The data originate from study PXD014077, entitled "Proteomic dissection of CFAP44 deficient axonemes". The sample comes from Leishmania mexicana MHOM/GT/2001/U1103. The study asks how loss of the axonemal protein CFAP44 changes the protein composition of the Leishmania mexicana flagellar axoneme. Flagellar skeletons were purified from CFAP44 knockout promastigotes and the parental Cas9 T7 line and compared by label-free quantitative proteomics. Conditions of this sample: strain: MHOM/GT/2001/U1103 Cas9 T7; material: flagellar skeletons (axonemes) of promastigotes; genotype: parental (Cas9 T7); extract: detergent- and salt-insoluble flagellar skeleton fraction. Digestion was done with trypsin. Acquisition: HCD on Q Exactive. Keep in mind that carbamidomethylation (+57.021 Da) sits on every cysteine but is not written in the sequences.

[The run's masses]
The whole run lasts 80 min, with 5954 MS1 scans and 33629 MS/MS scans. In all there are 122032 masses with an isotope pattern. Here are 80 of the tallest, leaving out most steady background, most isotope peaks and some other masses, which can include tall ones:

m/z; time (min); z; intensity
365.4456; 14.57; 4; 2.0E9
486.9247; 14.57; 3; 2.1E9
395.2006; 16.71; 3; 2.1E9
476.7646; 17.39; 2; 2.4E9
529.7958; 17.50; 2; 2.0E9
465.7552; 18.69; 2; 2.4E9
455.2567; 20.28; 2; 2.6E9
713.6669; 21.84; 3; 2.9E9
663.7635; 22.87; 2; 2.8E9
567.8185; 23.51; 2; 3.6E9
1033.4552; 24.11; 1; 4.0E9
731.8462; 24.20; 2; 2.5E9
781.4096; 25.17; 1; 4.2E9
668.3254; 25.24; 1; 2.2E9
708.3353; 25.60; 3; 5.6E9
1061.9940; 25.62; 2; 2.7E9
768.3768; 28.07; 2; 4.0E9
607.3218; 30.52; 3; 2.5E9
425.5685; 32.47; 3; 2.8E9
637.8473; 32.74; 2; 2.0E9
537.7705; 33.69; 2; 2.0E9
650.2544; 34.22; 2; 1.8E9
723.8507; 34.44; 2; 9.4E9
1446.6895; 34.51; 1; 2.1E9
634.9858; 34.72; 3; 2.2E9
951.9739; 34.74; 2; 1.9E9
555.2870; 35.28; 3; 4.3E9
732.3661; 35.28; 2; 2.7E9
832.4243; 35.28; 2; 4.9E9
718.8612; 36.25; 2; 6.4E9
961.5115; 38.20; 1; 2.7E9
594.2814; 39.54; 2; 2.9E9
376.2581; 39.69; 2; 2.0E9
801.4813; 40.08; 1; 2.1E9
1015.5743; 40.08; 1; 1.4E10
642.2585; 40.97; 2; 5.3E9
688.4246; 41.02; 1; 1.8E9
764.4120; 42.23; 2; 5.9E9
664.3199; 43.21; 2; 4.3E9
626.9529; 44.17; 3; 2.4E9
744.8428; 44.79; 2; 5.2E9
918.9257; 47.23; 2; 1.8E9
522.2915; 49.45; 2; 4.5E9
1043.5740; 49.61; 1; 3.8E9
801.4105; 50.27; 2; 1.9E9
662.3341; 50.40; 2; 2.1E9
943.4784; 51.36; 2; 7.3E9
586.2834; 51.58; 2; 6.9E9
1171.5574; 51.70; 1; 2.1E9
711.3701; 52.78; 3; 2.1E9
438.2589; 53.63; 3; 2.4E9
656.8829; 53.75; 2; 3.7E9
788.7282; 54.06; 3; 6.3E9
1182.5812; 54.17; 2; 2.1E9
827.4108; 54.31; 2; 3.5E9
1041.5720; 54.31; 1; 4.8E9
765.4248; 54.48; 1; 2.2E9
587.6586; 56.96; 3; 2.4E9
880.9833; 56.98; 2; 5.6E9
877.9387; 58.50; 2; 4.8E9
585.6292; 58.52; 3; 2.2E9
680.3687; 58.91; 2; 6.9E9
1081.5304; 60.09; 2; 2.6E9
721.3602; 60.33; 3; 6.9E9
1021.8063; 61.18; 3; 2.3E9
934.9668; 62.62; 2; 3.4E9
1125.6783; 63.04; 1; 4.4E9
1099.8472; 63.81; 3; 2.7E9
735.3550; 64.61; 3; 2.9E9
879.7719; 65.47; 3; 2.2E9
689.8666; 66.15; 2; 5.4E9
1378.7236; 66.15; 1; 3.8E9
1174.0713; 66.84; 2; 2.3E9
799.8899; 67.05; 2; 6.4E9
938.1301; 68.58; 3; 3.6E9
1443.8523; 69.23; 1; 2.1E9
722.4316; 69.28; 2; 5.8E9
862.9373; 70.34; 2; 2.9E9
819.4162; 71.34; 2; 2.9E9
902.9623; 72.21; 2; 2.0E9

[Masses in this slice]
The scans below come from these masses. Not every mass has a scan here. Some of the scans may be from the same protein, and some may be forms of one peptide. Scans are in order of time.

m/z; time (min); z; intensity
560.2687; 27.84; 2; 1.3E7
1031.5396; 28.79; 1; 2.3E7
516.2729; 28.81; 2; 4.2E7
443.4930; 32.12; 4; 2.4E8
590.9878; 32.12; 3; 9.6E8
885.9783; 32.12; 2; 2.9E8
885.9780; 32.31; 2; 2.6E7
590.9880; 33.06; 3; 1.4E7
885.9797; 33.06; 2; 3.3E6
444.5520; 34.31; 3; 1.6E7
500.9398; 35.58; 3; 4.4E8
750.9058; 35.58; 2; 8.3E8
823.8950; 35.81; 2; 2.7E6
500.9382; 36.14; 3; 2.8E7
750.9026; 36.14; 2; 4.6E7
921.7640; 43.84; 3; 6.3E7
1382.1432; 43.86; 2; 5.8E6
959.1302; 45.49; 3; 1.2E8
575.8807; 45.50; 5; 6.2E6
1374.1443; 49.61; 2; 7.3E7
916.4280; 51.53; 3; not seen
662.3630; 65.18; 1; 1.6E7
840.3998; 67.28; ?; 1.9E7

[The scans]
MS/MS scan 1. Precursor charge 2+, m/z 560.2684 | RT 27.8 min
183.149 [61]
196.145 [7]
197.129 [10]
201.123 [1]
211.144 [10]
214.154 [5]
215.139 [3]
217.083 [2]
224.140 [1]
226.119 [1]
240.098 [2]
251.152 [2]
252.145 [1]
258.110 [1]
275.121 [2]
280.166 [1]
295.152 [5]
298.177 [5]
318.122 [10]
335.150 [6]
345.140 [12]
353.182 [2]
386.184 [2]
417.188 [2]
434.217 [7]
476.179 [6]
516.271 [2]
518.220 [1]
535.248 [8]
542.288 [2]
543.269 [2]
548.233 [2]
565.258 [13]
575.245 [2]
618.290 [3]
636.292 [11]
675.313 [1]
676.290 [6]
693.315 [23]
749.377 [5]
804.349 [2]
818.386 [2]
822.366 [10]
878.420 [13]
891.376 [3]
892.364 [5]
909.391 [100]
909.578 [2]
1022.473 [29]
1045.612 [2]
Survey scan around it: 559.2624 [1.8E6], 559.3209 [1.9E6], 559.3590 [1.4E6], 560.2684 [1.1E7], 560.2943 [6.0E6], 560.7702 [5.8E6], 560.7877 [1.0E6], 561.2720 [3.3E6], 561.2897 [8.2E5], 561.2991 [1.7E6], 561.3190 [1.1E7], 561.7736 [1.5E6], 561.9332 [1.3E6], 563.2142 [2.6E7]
Putative peptide: PISEQMVCR
Reliability: 99%
From: Flagellar attachment zone protein 1 conserved domain-containing protein (LMXM_26_1960, E9AYH6)
Ions assigned: 909.391 y7 | 183.149 a2 | 1022.473 y8 | 693.315 y5 | 565.258 y4 | 345.140 int SEQ | 211.144 b2 | 822.366 y6 | 318.122 y2-NH3 | 434.217 y3 | 335.150 y2 | 476.179 int SEQM | 676.290 y5-NH3 | 298.177 b3 | 892.364 y7-NH3 | 891.376 y7-H2O | 217.083 int SE | 804.349 y6-H2O | 548.233 y4-NH3 | 417.188 y3-NH3 | 240.098 int EQ-H2O | 201.123 int IS | 258.110 int EQ | 280.166 b3-H2O

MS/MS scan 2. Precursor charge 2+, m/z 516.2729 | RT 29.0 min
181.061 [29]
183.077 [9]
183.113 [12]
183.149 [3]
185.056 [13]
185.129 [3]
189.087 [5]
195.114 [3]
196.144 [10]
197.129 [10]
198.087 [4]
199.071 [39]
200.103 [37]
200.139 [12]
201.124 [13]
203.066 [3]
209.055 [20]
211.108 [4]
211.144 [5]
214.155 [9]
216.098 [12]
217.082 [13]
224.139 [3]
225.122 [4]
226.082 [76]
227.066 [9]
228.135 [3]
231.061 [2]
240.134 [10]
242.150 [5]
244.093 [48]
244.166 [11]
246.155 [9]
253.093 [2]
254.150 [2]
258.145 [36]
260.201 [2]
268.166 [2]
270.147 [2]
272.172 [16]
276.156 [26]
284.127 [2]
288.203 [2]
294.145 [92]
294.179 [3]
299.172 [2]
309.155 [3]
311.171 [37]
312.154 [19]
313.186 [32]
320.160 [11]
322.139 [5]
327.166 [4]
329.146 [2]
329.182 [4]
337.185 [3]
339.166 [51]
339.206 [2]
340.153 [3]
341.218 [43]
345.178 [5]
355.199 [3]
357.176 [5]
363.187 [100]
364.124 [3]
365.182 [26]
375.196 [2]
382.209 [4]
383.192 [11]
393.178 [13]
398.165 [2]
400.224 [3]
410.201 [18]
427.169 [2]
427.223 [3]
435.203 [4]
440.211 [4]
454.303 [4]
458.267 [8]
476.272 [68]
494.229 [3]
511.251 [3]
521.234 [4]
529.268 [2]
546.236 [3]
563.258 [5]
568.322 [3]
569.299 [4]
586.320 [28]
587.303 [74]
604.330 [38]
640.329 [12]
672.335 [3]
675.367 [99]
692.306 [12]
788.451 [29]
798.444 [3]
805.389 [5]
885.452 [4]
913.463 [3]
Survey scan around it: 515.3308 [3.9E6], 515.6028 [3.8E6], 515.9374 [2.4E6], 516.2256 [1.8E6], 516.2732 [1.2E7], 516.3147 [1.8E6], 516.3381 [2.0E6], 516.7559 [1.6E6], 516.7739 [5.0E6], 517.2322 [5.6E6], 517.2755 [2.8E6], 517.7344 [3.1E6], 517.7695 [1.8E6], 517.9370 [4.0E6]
Putative peptide: ENLAQLSEK
Reliability: 99%
From: Flagellar attachment zone protein 1 conserved domain-containing protein (LMXM_26_1960, E9AYH6)
Ions assigned: 363.187 y3 | 675.367 y6 | 226.082 b2-H2O | 587.303 y5-NH3 | 476.272 y4 | 339.166 b3-H2O | 244.093 b2 | 199.071 int SE-H2O | 604.330 y5 | 200.103 int AQ | 258.145 y2-H2O | 313.186 int LAQ | 788.451 y7 | 586.320 y5-H2O | 276.156 y2 | 410.201 b4-H2O | 217.082 int SE | 201.124 int LS | 200.139 int NL-CO | 216.098 a2 | 183.113 int LS-H2O | 227.066 b2-NH3 | 214.155 int QL-CO | 242.150 int QL | 345.178 y3-H2O | 189.087 int SE-CO | 357.176 b3 | 329.182 a3 | 185.129 int LA | 340.153 b3-NH3 | 228.135 int NL | 299.172 int NLA

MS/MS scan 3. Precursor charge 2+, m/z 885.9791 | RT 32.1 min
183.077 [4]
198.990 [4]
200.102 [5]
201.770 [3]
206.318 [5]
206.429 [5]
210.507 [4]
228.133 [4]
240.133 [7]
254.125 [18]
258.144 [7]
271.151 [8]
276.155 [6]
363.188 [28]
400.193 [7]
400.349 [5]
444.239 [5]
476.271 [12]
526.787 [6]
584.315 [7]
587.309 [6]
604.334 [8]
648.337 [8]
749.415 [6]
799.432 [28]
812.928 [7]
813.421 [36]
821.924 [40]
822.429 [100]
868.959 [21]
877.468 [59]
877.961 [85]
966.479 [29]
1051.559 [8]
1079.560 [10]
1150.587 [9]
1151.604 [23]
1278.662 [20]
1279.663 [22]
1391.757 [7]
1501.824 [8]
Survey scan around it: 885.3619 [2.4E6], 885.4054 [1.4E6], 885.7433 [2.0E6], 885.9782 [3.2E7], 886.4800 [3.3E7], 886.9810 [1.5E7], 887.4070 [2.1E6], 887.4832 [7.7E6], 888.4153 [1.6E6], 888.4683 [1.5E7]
Relative to scan 2, this peptide measures about 739.41 Da heavier. The peaks in common include that scan's y2, y3, y4 and y5.
Putative peptide: NREALRENLAQLSEK
Reliability: 99%
From: Flagellar attachment zone protein 1 conserved domain-containing protein (LMXM_26_1960, E9AYH6)
Ions assigned: 877.468 precursor-NH3++ | 966.479 b8-NH3 | 363.188 y3 | 1279.663 b11-NH3 isotope | 1278.662 b11-NH3 | 254.125 b2-NH3 | 476.271 y4 | 1079.560 b9-NH3 | 1150.587 b10-NH3 | 648.337 b11++ | 604.334 y5 | 271.151 b2 | 400.193 b3 | 584.315 b5 | 258.144 y2-H2O | 812.928 b14++ | 587.309 y5-NH3 | 276.155 y2

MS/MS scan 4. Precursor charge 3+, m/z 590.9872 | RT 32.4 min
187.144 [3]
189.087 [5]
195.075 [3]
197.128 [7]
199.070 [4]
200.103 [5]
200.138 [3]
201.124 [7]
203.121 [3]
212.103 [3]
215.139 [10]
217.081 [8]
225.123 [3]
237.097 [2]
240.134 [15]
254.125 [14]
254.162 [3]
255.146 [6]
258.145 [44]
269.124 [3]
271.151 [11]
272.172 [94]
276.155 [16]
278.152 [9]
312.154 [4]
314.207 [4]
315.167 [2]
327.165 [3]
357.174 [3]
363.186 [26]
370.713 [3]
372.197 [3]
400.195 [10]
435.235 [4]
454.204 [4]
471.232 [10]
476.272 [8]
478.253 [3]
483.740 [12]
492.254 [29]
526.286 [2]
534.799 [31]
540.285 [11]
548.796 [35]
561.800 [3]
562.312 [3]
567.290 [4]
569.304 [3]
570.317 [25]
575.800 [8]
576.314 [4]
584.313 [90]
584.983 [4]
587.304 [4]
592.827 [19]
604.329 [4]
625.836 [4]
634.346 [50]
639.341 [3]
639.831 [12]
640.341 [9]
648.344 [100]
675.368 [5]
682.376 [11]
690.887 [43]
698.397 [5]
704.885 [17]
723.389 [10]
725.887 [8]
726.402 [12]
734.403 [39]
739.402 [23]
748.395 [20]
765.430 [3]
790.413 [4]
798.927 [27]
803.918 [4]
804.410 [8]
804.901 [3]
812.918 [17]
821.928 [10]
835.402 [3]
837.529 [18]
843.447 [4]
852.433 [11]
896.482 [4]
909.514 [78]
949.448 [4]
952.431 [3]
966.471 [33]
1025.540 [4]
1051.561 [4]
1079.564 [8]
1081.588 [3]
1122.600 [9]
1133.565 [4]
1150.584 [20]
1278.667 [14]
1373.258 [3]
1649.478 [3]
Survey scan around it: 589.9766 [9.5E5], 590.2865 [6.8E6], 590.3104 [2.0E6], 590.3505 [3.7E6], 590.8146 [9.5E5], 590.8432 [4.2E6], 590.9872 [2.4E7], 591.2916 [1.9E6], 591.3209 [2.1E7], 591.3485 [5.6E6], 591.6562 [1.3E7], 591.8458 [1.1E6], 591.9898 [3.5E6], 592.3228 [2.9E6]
Same neutral mass as scan 3, at another charge and at about the same time. The peaks in common include that scan's b3, b5, b11++, b14++, y2, y3, y4 and y5.
Putative peptide: NREALRENLAQLSEK
Reliability: 99%
From: Flagellar attachment zone protein 1 conserved domain-containing protein (LMXM_26_1960, E9AYH6)
Ions assigned: 648.344 b11++ | 584.313 b5 | 258.145 y2-H2O | 548.796 b9++ | 966.471 b8-NH3 | 492.254 b8++ | 363.186 y3 | 739.402 b13-H2O++ | 1150.584 b10-NH3 | 748.395 b13++ | 704.885 b12++ | 812.918 b14++ | 276.155 y2 | 1278.667 b11-NH3 | 254.125 b2-NH3 | 483.740 b8-NH3++ | 639.831 b11-NH3++ | 852.433 b7-NH3 | 540.285 b9-NH3++ | 271.151 b2 | 723.389 b6-NH3 | 471.232 b4 | 400.195 b3 | 476.272 y4 | 575.800 b10-NH3++ | 1079.564 b9-NH3 | 804.410 b14-NH3++ | 217.081 int SE | 201.124 int LS | 189.087 int SE-CO | 200.103 int AQ | 675.368 y6 | 584.983 precursor-H2O+++ | 435.235 b7++ | 567.290 b5-NH3 | 803.918 b14-H2O++ | 199.070 int SE-H2O | 587.304 y5-NH3 | 604.329 y5 | 454.204 b4-NH3 | 372.197 a3 | 639.341 b11-H2O++ | 370.713 b6++ | 357.174 int ENL

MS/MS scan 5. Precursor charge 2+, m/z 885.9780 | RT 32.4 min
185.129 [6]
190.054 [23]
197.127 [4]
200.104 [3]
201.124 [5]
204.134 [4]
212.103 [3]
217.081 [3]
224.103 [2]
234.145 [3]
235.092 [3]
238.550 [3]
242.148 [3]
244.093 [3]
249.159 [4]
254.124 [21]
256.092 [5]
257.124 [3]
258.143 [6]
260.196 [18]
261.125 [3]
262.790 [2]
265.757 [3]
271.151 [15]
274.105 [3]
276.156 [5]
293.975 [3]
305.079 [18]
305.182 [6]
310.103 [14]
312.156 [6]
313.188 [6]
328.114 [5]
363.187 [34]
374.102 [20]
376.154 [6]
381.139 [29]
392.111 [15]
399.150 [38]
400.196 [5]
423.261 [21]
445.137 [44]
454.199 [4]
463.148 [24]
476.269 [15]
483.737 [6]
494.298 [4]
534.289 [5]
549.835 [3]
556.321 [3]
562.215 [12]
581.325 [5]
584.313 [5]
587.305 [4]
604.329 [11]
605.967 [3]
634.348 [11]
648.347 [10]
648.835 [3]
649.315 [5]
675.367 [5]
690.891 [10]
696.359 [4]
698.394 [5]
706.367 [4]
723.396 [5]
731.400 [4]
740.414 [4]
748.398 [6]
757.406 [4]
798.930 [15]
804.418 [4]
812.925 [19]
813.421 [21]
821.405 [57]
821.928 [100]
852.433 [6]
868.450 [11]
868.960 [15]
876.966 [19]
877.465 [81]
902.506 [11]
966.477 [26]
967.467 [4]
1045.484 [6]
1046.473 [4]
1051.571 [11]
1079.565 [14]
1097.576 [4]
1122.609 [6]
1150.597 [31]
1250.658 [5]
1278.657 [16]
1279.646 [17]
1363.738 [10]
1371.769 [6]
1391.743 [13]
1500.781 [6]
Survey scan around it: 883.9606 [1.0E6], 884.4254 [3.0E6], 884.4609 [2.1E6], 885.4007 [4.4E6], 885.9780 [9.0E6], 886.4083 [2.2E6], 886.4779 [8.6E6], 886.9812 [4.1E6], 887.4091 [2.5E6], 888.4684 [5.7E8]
Same neutral mass as scan 4, at another charge and at about the same time. Recurring here: scan 4's b11++, b13++, b14++, y2, y3, y4, y5 and y6.
Putative peptide: NREALRENLAQLSEK
Reliability: 99%
From: Flagellar attachment zone protein 1 conserved domain-containing protein (LMXM_26_1960, E9AYH6)
Ions assigned: 877.465 precursor-NH3++ | 363.187 y3 | 1150.597 b10-NH3 | 966.477 b8-NH3 | 813.421 b14++ isotope | 254.124 b2-NH3 | 876.966 precursor-H2O++ | 812.925 b14++ | 1278.657 b11-NH3 | 271.151 b2 | 476.269 y4 | 1079.565 b9-NH3 | 1391.743 b12-NH3 | 902.506 y8 | 604.329 y5 | 648.347 b11++ | 258.143 y2-H2O | 313.188 int LAQ | 852.433 b7-NH3 | 483.737 b8-NH3++ | 748.398 b13++ | 1371.769 y12 | 1500.781 y13 | 584.313 b5 | 276.156 y2 | 675.367 y6 | 723.396 b6-NH3 | 400.196 b3 | 454.199 b4-NH3 | 740.414 b6 | 804.418 b14-NH3++ | 587.305 y5-NH3 | 556.321 a5

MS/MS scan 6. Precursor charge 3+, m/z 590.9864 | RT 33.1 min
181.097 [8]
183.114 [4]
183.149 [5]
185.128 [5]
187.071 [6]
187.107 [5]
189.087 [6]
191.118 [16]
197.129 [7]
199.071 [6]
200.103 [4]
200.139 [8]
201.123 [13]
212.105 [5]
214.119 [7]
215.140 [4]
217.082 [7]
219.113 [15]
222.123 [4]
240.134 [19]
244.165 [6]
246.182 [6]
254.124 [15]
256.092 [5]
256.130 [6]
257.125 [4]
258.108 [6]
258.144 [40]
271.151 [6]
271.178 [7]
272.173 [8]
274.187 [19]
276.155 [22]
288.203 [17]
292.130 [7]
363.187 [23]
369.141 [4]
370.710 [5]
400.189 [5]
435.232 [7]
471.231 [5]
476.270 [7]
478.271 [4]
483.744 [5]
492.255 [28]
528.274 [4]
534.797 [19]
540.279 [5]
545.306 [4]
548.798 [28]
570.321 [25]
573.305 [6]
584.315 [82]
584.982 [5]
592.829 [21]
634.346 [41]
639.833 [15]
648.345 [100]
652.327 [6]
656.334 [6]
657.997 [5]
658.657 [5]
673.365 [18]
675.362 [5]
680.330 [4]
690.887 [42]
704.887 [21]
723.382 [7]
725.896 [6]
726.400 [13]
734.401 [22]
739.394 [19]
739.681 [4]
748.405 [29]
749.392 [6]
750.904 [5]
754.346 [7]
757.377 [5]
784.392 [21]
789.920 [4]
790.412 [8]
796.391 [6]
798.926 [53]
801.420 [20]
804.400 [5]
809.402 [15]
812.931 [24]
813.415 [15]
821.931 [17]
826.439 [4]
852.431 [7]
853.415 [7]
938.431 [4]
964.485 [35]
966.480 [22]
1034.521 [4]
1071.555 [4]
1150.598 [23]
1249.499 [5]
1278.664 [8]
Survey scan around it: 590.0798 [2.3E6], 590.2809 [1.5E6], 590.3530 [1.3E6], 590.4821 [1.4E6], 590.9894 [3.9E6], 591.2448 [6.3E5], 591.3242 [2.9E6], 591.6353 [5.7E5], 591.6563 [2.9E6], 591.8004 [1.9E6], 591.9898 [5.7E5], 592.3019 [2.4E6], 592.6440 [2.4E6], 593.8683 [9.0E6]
The same precursor as scan 4. Recurring here: scan 4's b11++, b12++, b13++, b14++, y2, y3, y4 and y6.
Putative peptide: NREALRENLAQLSEK
Reliability: 99%
From: Flagellar attachment zone protein 1 conserved domain-containing protein (LMXM_26_1960, E9AYH6)
Ions assigned: 648.345 b11++ | 584.315 b5 | 258.144 y2-H2O | 748.405 b13++ | 492.255 b8++ | 548.798 b9++ | 812.931 b14++ | 363.187 y3 | 1150.598 b10-NH3 | 276.155 y2 | 966.480 b8-NH3 | 704.887 b12++ | 739.394 b13-H2O++ | 254.124 b2-NH3 | 639.833 b11-NH3++ | 201.123 int LS | 1278.664 b11-NH3 | 217.082 int SE | 476.270 y4 | 723.382 b6-NH3 | 435.232 b7++ | 852.431 b7-NH3 | 189.087 int SE-CO | 199.071 int SE-H2O | 271.151 b2 | 483.744 b8-NH3++ | 185.128 int AL | 584.982 precursor-H2O+++ | 370.710 b6++ | 540.279 b9-NH3++ | 675.362 y6 | 750.904 y13++ | 400.189 b3 | 471.231 b4 | 200.103 int AQ | 183.114 int LS-H2O
Likely interfering peptide: AFYQQQELR, charge 2, m/z 591.80; its peaks: 219.113 b2 | 288.203 y2 | 545.306 y4 | 673.365 y5 | 801.420 y6 | 964.485 y7

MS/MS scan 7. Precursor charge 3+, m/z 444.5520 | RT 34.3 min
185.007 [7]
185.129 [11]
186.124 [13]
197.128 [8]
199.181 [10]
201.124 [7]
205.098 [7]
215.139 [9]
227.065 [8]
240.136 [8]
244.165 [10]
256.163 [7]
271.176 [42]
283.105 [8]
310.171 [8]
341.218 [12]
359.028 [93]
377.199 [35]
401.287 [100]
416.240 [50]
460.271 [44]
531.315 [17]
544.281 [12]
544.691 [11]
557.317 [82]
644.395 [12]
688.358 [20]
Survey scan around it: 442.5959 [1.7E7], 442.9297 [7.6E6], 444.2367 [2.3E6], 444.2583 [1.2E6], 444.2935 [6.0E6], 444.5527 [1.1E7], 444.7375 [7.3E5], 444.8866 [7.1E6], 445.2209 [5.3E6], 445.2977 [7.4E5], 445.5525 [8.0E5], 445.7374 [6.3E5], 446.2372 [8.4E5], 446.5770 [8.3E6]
Putative peptide: AEEEGKMPVWR
Reliability: 70%
Lower-ranked matches: anything else (prob. 30%)
From: Flagellar attachment zone protein 1 conserved domain-containing protein (LMXM_26_1960, E9AYH6), if the peptide is right
Ions assigned: 557.317 y4 | 460.271 y3 | 688.358 y5

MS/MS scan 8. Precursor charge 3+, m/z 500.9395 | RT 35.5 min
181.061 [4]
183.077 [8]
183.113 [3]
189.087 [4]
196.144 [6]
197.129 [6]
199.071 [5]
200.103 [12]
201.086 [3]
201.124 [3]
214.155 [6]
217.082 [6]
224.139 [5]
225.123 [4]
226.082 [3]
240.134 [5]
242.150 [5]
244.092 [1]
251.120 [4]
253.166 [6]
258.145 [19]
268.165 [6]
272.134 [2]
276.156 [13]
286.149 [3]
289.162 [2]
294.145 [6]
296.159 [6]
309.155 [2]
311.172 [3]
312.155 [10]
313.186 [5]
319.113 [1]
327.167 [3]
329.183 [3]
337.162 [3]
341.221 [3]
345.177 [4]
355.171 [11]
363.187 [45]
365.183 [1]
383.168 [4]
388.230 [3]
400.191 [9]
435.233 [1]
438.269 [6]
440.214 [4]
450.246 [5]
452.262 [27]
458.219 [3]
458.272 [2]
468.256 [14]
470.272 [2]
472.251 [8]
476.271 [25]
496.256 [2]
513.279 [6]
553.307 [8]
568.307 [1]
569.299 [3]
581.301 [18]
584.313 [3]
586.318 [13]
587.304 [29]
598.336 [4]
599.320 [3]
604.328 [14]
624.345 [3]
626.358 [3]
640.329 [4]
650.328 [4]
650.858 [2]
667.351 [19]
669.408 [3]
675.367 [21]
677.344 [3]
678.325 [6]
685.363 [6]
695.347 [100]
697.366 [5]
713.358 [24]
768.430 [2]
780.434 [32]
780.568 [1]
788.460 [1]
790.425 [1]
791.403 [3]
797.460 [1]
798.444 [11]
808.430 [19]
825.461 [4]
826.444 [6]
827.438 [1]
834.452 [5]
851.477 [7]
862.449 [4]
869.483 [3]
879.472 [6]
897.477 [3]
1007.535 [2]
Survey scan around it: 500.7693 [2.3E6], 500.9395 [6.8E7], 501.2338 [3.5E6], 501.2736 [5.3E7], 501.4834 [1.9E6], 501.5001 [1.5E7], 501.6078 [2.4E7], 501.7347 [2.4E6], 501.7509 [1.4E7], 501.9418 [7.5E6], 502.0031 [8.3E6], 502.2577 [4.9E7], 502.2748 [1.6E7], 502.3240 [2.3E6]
Against scan 6, the neutral mass is about 270.14 Da lighter. The peaks in common include that scan's y2, y3, y4 and y6. Shifted by that mass, divided by the ion's charge: scan 6's b4 to 201.086 (b2 here), b11++ to 513.279 (b9++ here).
Putative peptide: EALRENLAQLSEK
Reliability: 99%
From: Flagellar attachment zone protein 1 conserved domain-containing protein (LMXM_26_1960, E9AYH6)
Ions assigned: 695.347 b6-H2O | 363.187 y3 | 587.304 y5-NH3 | 452.262 b4-H2O | 476.271 y4 | 713.358 b6 | 675.367 y6 | 258.145 y2-H2O | 808.430 b7-H2O | 581.301 b5-H2O | 604.328 y5 | 586.318 y5-H2O | 276.156 y2 | 200.103 int AQ | 798.444 a7 | 400.191 int REN | 183.077 b2-H2O | 879.472 b8-H2O | 296.159 b3-H2O | 214.155 int QL-CO | 685.363 a6 | 513.279 b9++ | 826.444 b7 | 217.082 int SE | 242.150 int QL | 199.071 int SE-H2O | 313.186 int LAQ | 189.087 int SE-CO | 345.177 y3-H2O | 183.113 int LS-H2O | 226.082 int EN-H2O | 897.477 b8 | 329.183 y6-H2O++ | 599.320 b5 | 201.124 int LS | 869.483 a8 | 286.149 int RE | 201.086 b2 | 470.272 b4 | 650.858 y11++ | 1007.535 b9-H2O | 244.092 int EN | 788.460 y7

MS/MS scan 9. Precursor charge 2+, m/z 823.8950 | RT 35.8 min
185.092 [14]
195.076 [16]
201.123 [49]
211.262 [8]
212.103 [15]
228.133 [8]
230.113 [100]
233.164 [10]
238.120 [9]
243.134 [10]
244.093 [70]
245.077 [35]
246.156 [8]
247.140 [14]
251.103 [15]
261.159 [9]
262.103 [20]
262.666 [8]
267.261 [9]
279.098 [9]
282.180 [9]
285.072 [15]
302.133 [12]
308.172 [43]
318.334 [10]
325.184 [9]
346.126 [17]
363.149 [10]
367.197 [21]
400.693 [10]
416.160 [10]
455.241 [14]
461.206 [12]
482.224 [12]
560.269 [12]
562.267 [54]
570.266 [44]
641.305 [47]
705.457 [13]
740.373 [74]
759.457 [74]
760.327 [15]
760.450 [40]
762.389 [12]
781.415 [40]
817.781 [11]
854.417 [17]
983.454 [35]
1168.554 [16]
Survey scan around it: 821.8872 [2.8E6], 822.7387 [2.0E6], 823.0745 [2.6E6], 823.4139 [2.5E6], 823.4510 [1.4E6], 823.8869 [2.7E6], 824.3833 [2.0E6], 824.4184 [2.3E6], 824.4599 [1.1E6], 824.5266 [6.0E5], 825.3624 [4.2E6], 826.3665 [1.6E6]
Putative peptide: VAHFDAVNETTVTQD
Reliability: 90%
From: Flagellar attachment zone protein 1 conserved domain-containing protein (LMXM_26_1960, E9AYH6)
Ions assigned: 740.373 b7 | 244.093 y2-H2O | 641.305 b6 | 570.266 b5 | 308.172 b3 | 983.454 b9 | 245.077 y2-NH3 | 262.103 y2 | 346.126 y3-NH3 | 854.417 b8 | 455.241 b4 | 363.149 y3

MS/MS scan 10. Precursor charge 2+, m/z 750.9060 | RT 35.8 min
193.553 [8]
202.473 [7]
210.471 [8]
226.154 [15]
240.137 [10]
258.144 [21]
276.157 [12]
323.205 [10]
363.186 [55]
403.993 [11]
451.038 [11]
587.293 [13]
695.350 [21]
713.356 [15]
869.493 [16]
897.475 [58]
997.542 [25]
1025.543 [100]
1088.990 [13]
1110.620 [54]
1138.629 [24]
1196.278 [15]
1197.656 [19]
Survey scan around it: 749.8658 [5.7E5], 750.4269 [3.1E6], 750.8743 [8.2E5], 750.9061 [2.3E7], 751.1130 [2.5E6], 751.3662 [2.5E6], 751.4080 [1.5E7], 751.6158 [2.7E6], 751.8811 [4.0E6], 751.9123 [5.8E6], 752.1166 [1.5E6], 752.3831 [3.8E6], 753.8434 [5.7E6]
The same neutral mass as scan 8, at another charge and at about the same time. Shared peaks include scan 8's b6, b8, y2 and y3.
Putative peptide: EALRENLAQLSEK
Reliability: 90%
From: Flagellar attachment zone protein 1 conserved domain-containing protein (LMXM_26_1960, E9AYH6)
Ions assigned: 1025.543 b9 | 897.475 b8 | 363.186 y3 | 997.542 a9 | 1138.629 b10 | 258.144 y2-H2O | 695.350 b6-H2O | 713.356 b6 | 587.293 y5-NH3 | 276.157 y2

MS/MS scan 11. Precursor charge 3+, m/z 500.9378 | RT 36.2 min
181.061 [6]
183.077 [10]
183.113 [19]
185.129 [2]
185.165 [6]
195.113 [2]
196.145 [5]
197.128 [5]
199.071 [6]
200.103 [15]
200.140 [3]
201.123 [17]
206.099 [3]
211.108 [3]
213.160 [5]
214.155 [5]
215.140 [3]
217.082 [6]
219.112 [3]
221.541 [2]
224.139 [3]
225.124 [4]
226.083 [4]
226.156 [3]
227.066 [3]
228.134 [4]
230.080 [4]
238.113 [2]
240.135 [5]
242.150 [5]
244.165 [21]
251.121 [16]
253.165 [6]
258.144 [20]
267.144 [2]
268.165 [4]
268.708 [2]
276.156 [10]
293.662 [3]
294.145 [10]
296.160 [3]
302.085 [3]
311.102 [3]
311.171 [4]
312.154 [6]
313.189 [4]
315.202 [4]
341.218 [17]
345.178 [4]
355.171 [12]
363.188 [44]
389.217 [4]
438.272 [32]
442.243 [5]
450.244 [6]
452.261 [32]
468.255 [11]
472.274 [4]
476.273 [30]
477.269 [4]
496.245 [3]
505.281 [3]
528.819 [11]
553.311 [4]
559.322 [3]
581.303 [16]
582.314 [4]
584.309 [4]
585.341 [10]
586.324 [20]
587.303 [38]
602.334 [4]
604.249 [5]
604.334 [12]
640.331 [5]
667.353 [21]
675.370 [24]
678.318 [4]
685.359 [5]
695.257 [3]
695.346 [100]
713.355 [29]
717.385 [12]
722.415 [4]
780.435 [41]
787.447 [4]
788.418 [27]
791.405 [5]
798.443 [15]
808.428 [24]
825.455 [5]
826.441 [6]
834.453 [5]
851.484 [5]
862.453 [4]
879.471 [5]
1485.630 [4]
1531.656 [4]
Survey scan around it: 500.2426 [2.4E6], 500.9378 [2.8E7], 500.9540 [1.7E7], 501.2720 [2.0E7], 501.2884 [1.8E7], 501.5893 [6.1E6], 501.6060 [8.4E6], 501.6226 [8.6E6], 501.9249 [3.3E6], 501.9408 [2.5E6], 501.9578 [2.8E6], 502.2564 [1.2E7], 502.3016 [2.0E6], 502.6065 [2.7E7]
Same precursor as scan 8. Recurring here: that scan's b6, b7, y2, y3, y4, y5 and y6.
Putative peptide: EALRENLAQLSEK
Reliability: 99%
From: Flagellar attachment zone protein 1 conserved domain-containing protein (LMXM_26_1960, E9AYH6)
Ions assigned: 695.346 b6-H2O | 363.188 y3 | 587.303 y5-NH3 | 452.261 b4-H2O | 476.273 y4 | 713.355 b6 | 808.428 b7-H2O | 675.370 y6 | 258.144 y2-H2O | 586.324 y5-H2O | 183.113 int LS-H2O | 201.123 int LS | 581.303 b5-H2O | 798.443 a7 | 200.103 int AQ | 604.334 y5 | 183.077 b2-H2O | 276.156 y2 | 217.082 int SE | 199.071 int SE-H2O | 826.441 b7 | 879.471 b8-H2O | 242.150 int QL | 214.155 int QL-CO | 685.359 a6 | 313.189 int LAQ | 228.134 int NL | 345.178 y3-H2O | 296.160 b3-H2O | 200.140 int NL-CO | 293.662 y5-H2O++ | 185.129 int AL

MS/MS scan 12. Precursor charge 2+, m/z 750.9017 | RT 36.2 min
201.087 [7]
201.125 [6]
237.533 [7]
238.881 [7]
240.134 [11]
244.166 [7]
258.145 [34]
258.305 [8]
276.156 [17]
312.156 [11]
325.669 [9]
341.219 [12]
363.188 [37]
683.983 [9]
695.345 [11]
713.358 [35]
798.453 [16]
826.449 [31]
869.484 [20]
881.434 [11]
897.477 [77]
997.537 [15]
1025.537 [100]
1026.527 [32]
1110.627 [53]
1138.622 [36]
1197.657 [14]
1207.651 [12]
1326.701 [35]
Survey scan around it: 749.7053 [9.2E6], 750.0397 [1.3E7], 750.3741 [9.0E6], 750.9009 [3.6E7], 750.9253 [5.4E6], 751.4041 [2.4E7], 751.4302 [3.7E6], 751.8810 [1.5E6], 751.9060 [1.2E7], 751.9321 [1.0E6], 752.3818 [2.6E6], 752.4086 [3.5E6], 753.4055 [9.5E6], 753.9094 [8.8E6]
The same neutral mass as scan 11, at another charge and at about the same time. Recurring here: scan 11's b6, b7, y2 and y3.
Putative peptide: EALRENLAQLSEK
Reliability: 99%
From: Flagellar attachment zone protein 1 conserved domain-containing protein (LMXM_26_1960, E9AYH6)
Ions assigned: 1025.537 b9 | 897.477 b8 | 1110.627 a10 | 363.188 y3 | 1138.622 b10 | 713.358 b6 | 258.145 y2-H2O | 826.449 b7 | 869.484 a8 | 276.156 y2 | 997.537 a9 | 1207.651 b11-H2O | 695.345 b6-H2O | 201.087 b2 | 201.125 int LS

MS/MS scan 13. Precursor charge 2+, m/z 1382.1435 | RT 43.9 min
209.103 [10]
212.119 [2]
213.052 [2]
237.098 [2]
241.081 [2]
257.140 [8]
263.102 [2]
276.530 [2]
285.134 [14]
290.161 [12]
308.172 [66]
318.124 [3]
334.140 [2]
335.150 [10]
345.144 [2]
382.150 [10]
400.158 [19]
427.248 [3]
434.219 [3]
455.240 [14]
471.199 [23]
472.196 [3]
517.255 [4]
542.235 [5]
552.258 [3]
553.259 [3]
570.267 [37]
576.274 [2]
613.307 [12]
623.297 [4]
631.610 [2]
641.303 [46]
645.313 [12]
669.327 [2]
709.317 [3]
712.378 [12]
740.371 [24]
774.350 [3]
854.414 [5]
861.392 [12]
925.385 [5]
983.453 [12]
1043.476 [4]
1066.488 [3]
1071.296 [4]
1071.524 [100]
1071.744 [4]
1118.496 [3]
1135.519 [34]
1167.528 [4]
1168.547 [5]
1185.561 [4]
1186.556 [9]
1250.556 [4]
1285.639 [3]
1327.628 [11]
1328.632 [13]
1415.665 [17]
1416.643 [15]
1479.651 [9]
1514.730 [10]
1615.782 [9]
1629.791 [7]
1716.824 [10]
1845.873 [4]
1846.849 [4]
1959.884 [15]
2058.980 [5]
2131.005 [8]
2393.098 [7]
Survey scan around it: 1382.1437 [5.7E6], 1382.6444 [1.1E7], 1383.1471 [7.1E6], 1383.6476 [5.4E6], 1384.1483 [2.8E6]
Compared with scan 9, this peptide measures about 1116.50 Da heavier. The peaks in common include scan 9's b3, b4, b5, b6, b7, b8 and b9. Moved by the same mass: scan 9's y3 to 1479.651 (y12 here).
Putative peptide: VAHFDAVNETTVTQDPISEQM(+15.99)VCR
Reliability: 99%
From: Flagellar attachment zone protein 1 conserved domain-containing protein (LMXM_26_1960, E9AYH6)
Ions assigned: 1071.524 y9-CH4SO | 308.172 b3 | 641.303 b6 | 570.267 b5 | 1135.519 y9 | 740.371 b7 | 471.199 int AHFD | 400.158 int HFD | 1415.665 y12-CH4SO | 455.240 b4 | 285.134 int HF | 983.453 b9 | 645.313 y5-CH4SO | 712.378 a7 | 861.392 y7-CH4SO | 613.307 a6 | 290.161 b3-H2O | 1716.824 y15-CH4SO | 1514.730 y13-CH4SO | 209.103 int AH | 335.150 y2 | 1186.556 y10-CH4SO | 1479.651 y12 | 1615.782 y14-CH4SO | 257.140 int HF-CO | 2058.980 y18-CH4SO | 854.414 b8 | 925.385 y7 | 623.297 b6-H2O | 1845.873 y16-CH4SO | 1250.556 y10 | 517.255 y4-CH4SO | 1185.561 b11 | 1066.488 b10-H2O | 709.317 y5 | 1118.496 y9-NH3 | 774.350 y6-CH4SO | 552.258 b5-H2O | 434.219 y3 | 427.248 a4 | 318.124 y2-NH3 | 334.140 int FDA | 263.102 int FD

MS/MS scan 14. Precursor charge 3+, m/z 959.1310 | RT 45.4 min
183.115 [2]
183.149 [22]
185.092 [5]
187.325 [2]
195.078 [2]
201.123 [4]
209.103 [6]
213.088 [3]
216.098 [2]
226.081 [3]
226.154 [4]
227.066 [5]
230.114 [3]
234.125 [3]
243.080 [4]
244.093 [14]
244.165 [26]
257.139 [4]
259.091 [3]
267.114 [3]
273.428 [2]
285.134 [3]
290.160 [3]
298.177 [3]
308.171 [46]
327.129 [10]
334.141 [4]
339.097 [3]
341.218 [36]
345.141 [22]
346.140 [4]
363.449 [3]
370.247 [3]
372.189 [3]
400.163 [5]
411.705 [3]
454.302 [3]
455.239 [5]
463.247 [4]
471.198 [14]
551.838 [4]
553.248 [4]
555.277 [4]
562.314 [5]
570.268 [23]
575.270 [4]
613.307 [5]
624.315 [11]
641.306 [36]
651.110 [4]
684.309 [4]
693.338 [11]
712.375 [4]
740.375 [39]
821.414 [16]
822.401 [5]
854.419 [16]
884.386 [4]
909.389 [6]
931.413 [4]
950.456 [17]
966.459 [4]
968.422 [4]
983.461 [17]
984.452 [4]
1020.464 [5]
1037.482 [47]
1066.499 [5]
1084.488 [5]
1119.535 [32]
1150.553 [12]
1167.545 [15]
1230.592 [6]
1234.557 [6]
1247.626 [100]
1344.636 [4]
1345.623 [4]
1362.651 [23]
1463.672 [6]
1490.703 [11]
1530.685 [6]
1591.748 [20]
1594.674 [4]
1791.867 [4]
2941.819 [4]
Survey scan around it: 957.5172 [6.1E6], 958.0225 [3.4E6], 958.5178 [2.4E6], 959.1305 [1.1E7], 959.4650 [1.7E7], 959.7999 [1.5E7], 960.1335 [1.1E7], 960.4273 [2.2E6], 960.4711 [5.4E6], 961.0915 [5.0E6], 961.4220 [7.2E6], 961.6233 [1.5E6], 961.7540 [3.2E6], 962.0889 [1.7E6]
Compared with scan 9, the neutral mass is about 1228.60 Da heavier. The peaks in common include scan 9's b3, b4, b5, b6, b7, b8 and b9. Moved by the same mass: scan 9's y2 to 1490.703 (y12 here), y3 to 1591.748 (y13 here).
Putative peptide: VAHFDAVNETTVTQDPISEQMVCRK
Reliability: 99%
From: Flagellar attachment zone protein 1 conserved domain-containing protein (LMXM_26_1960, E9AYH6)
Ions assigned: 1247.626 y10 | 1037.482 y8 | 308.171 b3 | 740.375 b7 | 641.306 b6 | 570.268 b5 | 1362.651 y11 | 345.141 int NET | 1591.748 y13 | 950.456 y7 | 983.461 b9 | 854.419 b8 | 821.414 y6 | 1167.545 b11-H2O | 471.198 int AHFD | 244.093 int NE | 693.338 b13++ | 624.315 y10++ | 1490.703 y12 | 327.129 int NET-H2O | 1230.592 y10-NH3 | 209.103 int AH | 1066.499 b10-H2O | 1020.464 y8-NH3 | 185.092 int DP-CO | 562.314 y4 | 400.163 int HFD | 455.239 b4 | 613.307 a6 | 555.277 int PISEQ | 463.247 y3 | 1345.623 y11-NH3 | 1791.867 y15 | 201.123 int TV | 334.141 int FDA | 1344.636 y11-H2O | 712.375 a7 | 257.139 int HF-CO | 213.088 int DP | 290.160 b3-H2O | 230.114 int TQ | 285.134 int HF | 298.177 int PIS | 226.081 int NE-H2O | 216.098 int NE-CO | 183.115 int TV-H2O

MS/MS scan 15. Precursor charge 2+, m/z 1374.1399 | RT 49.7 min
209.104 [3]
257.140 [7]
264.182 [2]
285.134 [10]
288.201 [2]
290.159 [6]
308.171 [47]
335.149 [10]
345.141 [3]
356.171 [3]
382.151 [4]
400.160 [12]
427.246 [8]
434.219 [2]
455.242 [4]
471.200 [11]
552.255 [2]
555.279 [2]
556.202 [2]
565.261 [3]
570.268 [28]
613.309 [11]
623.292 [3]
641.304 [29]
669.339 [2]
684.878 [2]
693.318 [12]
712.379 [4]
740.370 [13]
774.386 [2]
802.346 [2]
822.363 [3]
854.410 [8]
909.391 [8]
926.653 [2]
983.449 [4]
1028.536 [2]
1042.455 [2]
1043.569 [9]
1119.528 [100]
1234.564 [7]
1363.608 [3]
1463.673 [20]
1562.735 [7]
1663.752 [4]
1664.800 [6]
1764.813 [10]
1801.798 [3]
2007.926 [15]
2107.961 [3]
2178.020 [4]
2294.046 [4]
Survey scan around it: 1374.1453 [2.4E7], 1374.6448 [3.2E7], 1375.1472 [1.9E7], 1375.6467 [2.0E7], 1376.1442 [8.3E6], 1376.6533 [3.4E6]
Against scan 13, the neutral mass is about 16.01 Da lighter. Recurring here: that scan's b4, b5, b6, b7, b8, b9, y2 and y3. Shifted by that mass: that scan's y5 to 693.318, y7 to 909.391, y9 to 1119.528, y10 to 1234.564, y12 to 1463.673.
Putative peptide: VAHFDAVNETTVTQDPISEQMVCR
Reliability: 99%
From: Flagellar attachment zone protein 1 conserved domain-containing protein (LMXM_26_1960, E9AYH6)
Ions assigned: 1119.528 y9 | 308.171 b3 | 641.304 b6 | 570.268 b5 | 1463.673 y12 | 2007.926 y17 | 740.370 b7 | 400.160 int HFD | 693.318 y5 | 613.309 a6 | 471.200 int AHFD | 1764.813 y15 | 285.134 int HF | 335.149 y2 | 427.246 a4 | 909.391 y7 | 854.410 b8 | 257.140 int HF-CO | 1234.564 y10 | 1562.735 y13 | 290.159 b3-H2O | 983.449 b9 | 712.379 a7 | 1663.752 y14 | 2178.020 y19 | 455.242 b4 | 565.261 y4 | 209.104 int AH | 345.141 int NET | 623.292 b6-H2O | 822.363 y6 | 356.171 int AHF | 555.279 int PISEQ | 434.219 y3 | 552.255 b5-H2O

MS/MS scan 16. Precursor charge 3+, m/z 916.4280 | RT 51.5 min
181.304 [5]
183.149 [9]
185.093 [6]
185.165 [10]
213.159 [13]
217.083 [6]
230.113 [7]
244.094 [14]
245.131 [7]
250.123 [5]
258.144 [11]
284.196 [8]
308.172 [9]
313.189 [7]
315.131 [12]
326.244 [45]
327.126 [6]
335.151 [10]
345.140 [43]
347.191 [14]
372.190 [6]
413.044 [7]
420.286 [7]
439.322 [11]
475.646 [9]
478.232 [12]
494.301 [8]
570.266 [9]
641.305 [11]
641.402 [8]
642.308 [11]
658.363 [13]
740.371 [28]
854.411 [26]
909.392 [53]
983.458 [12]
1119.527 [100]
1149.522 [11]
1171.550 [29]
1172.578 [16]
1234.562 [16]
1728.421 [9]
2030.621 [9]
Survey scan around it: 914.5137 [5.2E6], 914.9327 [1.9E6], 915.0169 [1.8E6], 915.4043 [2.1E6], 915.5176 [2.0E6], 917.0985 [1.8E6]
The same neutral mass as scan 15, at another charge, but 2 min later. The peaks in common include scan 15's b6, b7, b8, b9, y2, y7, y9 and y10.
Putative peptide: VAHFDAVNETTVTQDPISEQMVCR
Reliability: 90%
From: Flagellar attachment zone protein 1 conserved domain-containing protein (LMXM_26_1960, E9AYH6)
Ions assigned: 1119.527 y9 | 909.392 y7 | 345.140 int NET | 740.371 b7 | 854.411 b8 | 1234.562 y10 | 244.094 int NE | 983.458 b9 | 641.305 b6 | 335.151 y2 | 570.266 b5 | 308.172 b3 | 230.113 int TQ | 217.083 int SE

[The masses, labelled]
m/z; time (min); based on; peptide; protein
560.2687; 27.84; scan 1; PISEQMVCR; Flagellar attachment zone protein 1 conserved domain-containing protein (E9AYH6)
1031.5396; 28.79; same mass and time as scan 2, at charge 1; ENLAQLSEK; Flagellar attachment zone protein 1 conserved domain-containing protein (E9AYH6)
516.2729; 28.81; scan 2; ENLAQLSEK; Flagellar attachment zone protein 1 conserved domain-containing protein (E9AYH6)
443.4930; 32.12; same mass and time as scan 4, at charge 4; NREALRENLAQLSEK; Flagellar attachment zone protein 1 conserved domain-containing protein (E9AYH6)
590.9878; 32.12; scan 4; NREALRENLAQLSEK; Flagellar attachment zone protein 1 conserved domain-containing protein (E9AYH6)
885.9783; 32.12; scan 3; NREALRENLAQLSEK; Flagellar attachment zone protein 1 conserved domain-containing protein (E9AYH6)
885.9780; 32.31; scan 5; NREALRENLAQLSEK; Flagellar attachment zone protein 1 conserved domain-containing protein (E9AYH6)
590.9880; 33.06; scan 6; NREALRENLAQLSEK; Flagellar attachment zone protein 1 conserved domain-containing protein (E9AYH6)
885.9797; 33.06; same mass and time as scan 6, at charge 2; NREALRENLAQLSEK; Flagellar attachment zone protein 1 conserved domain-containing protein (E9AYH6)
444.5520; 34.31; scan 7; AEEEGKMPVWR (uncertain); Flagellar attachment zone protein 1 conserved domain-containing protein (E9AYH6), if the peptide is right
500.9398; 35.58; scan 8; EALRENLAQLSEK; Flagellar attachment zone protein 1 conserved domain-containing protein (E9AYH6)
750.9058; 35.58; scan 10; EALRENLAQLSEK; Flagellar attachment zone protein 1 conserved domain-containing protein (E9AYH6)
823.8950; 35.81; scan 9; VAHFDAVNETTVTQD; Flagellar attachment zone protein 1 conserved domain-containing protein (E9AYH6)
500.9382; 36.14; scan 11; EALRENLAQLSEK; Flagellar attachment zone protein 1 conserved domain-containing protein (E9AYH6)
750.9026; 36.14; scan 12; EALRENLAQLSEK; Flagellar attachment zone protein 1 conserved domain-containing protein (E9AYH6)
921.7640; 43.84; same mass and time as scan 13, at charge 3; VAHFDAVNETTVTQDPISEQM(+15.99)VCR; Flagellar attachment zone protein 1 conserved domain-containing protein (E9AYH6)
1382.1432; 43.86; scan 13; VAHFDAVNETTVTQDPISEQM(+15.99)VCR; Flagellar attachment zone protein 1 conserved domain-containing protein (E9AYH6)
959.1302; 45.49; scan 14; VAHFDAVNETTVTQDPISEQMVCRK; Flagellar attachment zone protein 1 conserved domain-containing protein (E9AYH6)
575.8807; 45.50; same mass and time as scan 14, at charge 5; VAHFDAVNETTVTQDPISEQMVCRK; Flagellar attachment zone protein 1 conserved domain-containing protein (E9AYH6)
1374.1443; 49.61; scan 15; VAHFDAVNETTVTQDPISEQMVCR; Flagellar attachment zone protein 1 conserved domain-containing protein (E9AYH6)
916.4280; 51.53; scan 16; VAHFDAVNETTVTQDPISEQMVCR; Flagellar attachment zone protein 1 conserved domain-containing protein (E9AYH6)
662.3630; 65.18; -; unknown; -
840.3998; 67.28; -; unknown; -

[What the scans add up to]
- Scans 1, 2, 3, 4, 5, 6, 8, 9, 10, 11, 12, 13, 14, 15 and 16: 7 peptides of Flagellar attachment zone protein 1 conserved domain-containing protein (LMXM_26_1960, E9AYH6). These scans cover residues 69-93 and 105-119 of its 801 residues. Scan 7 may belong here too.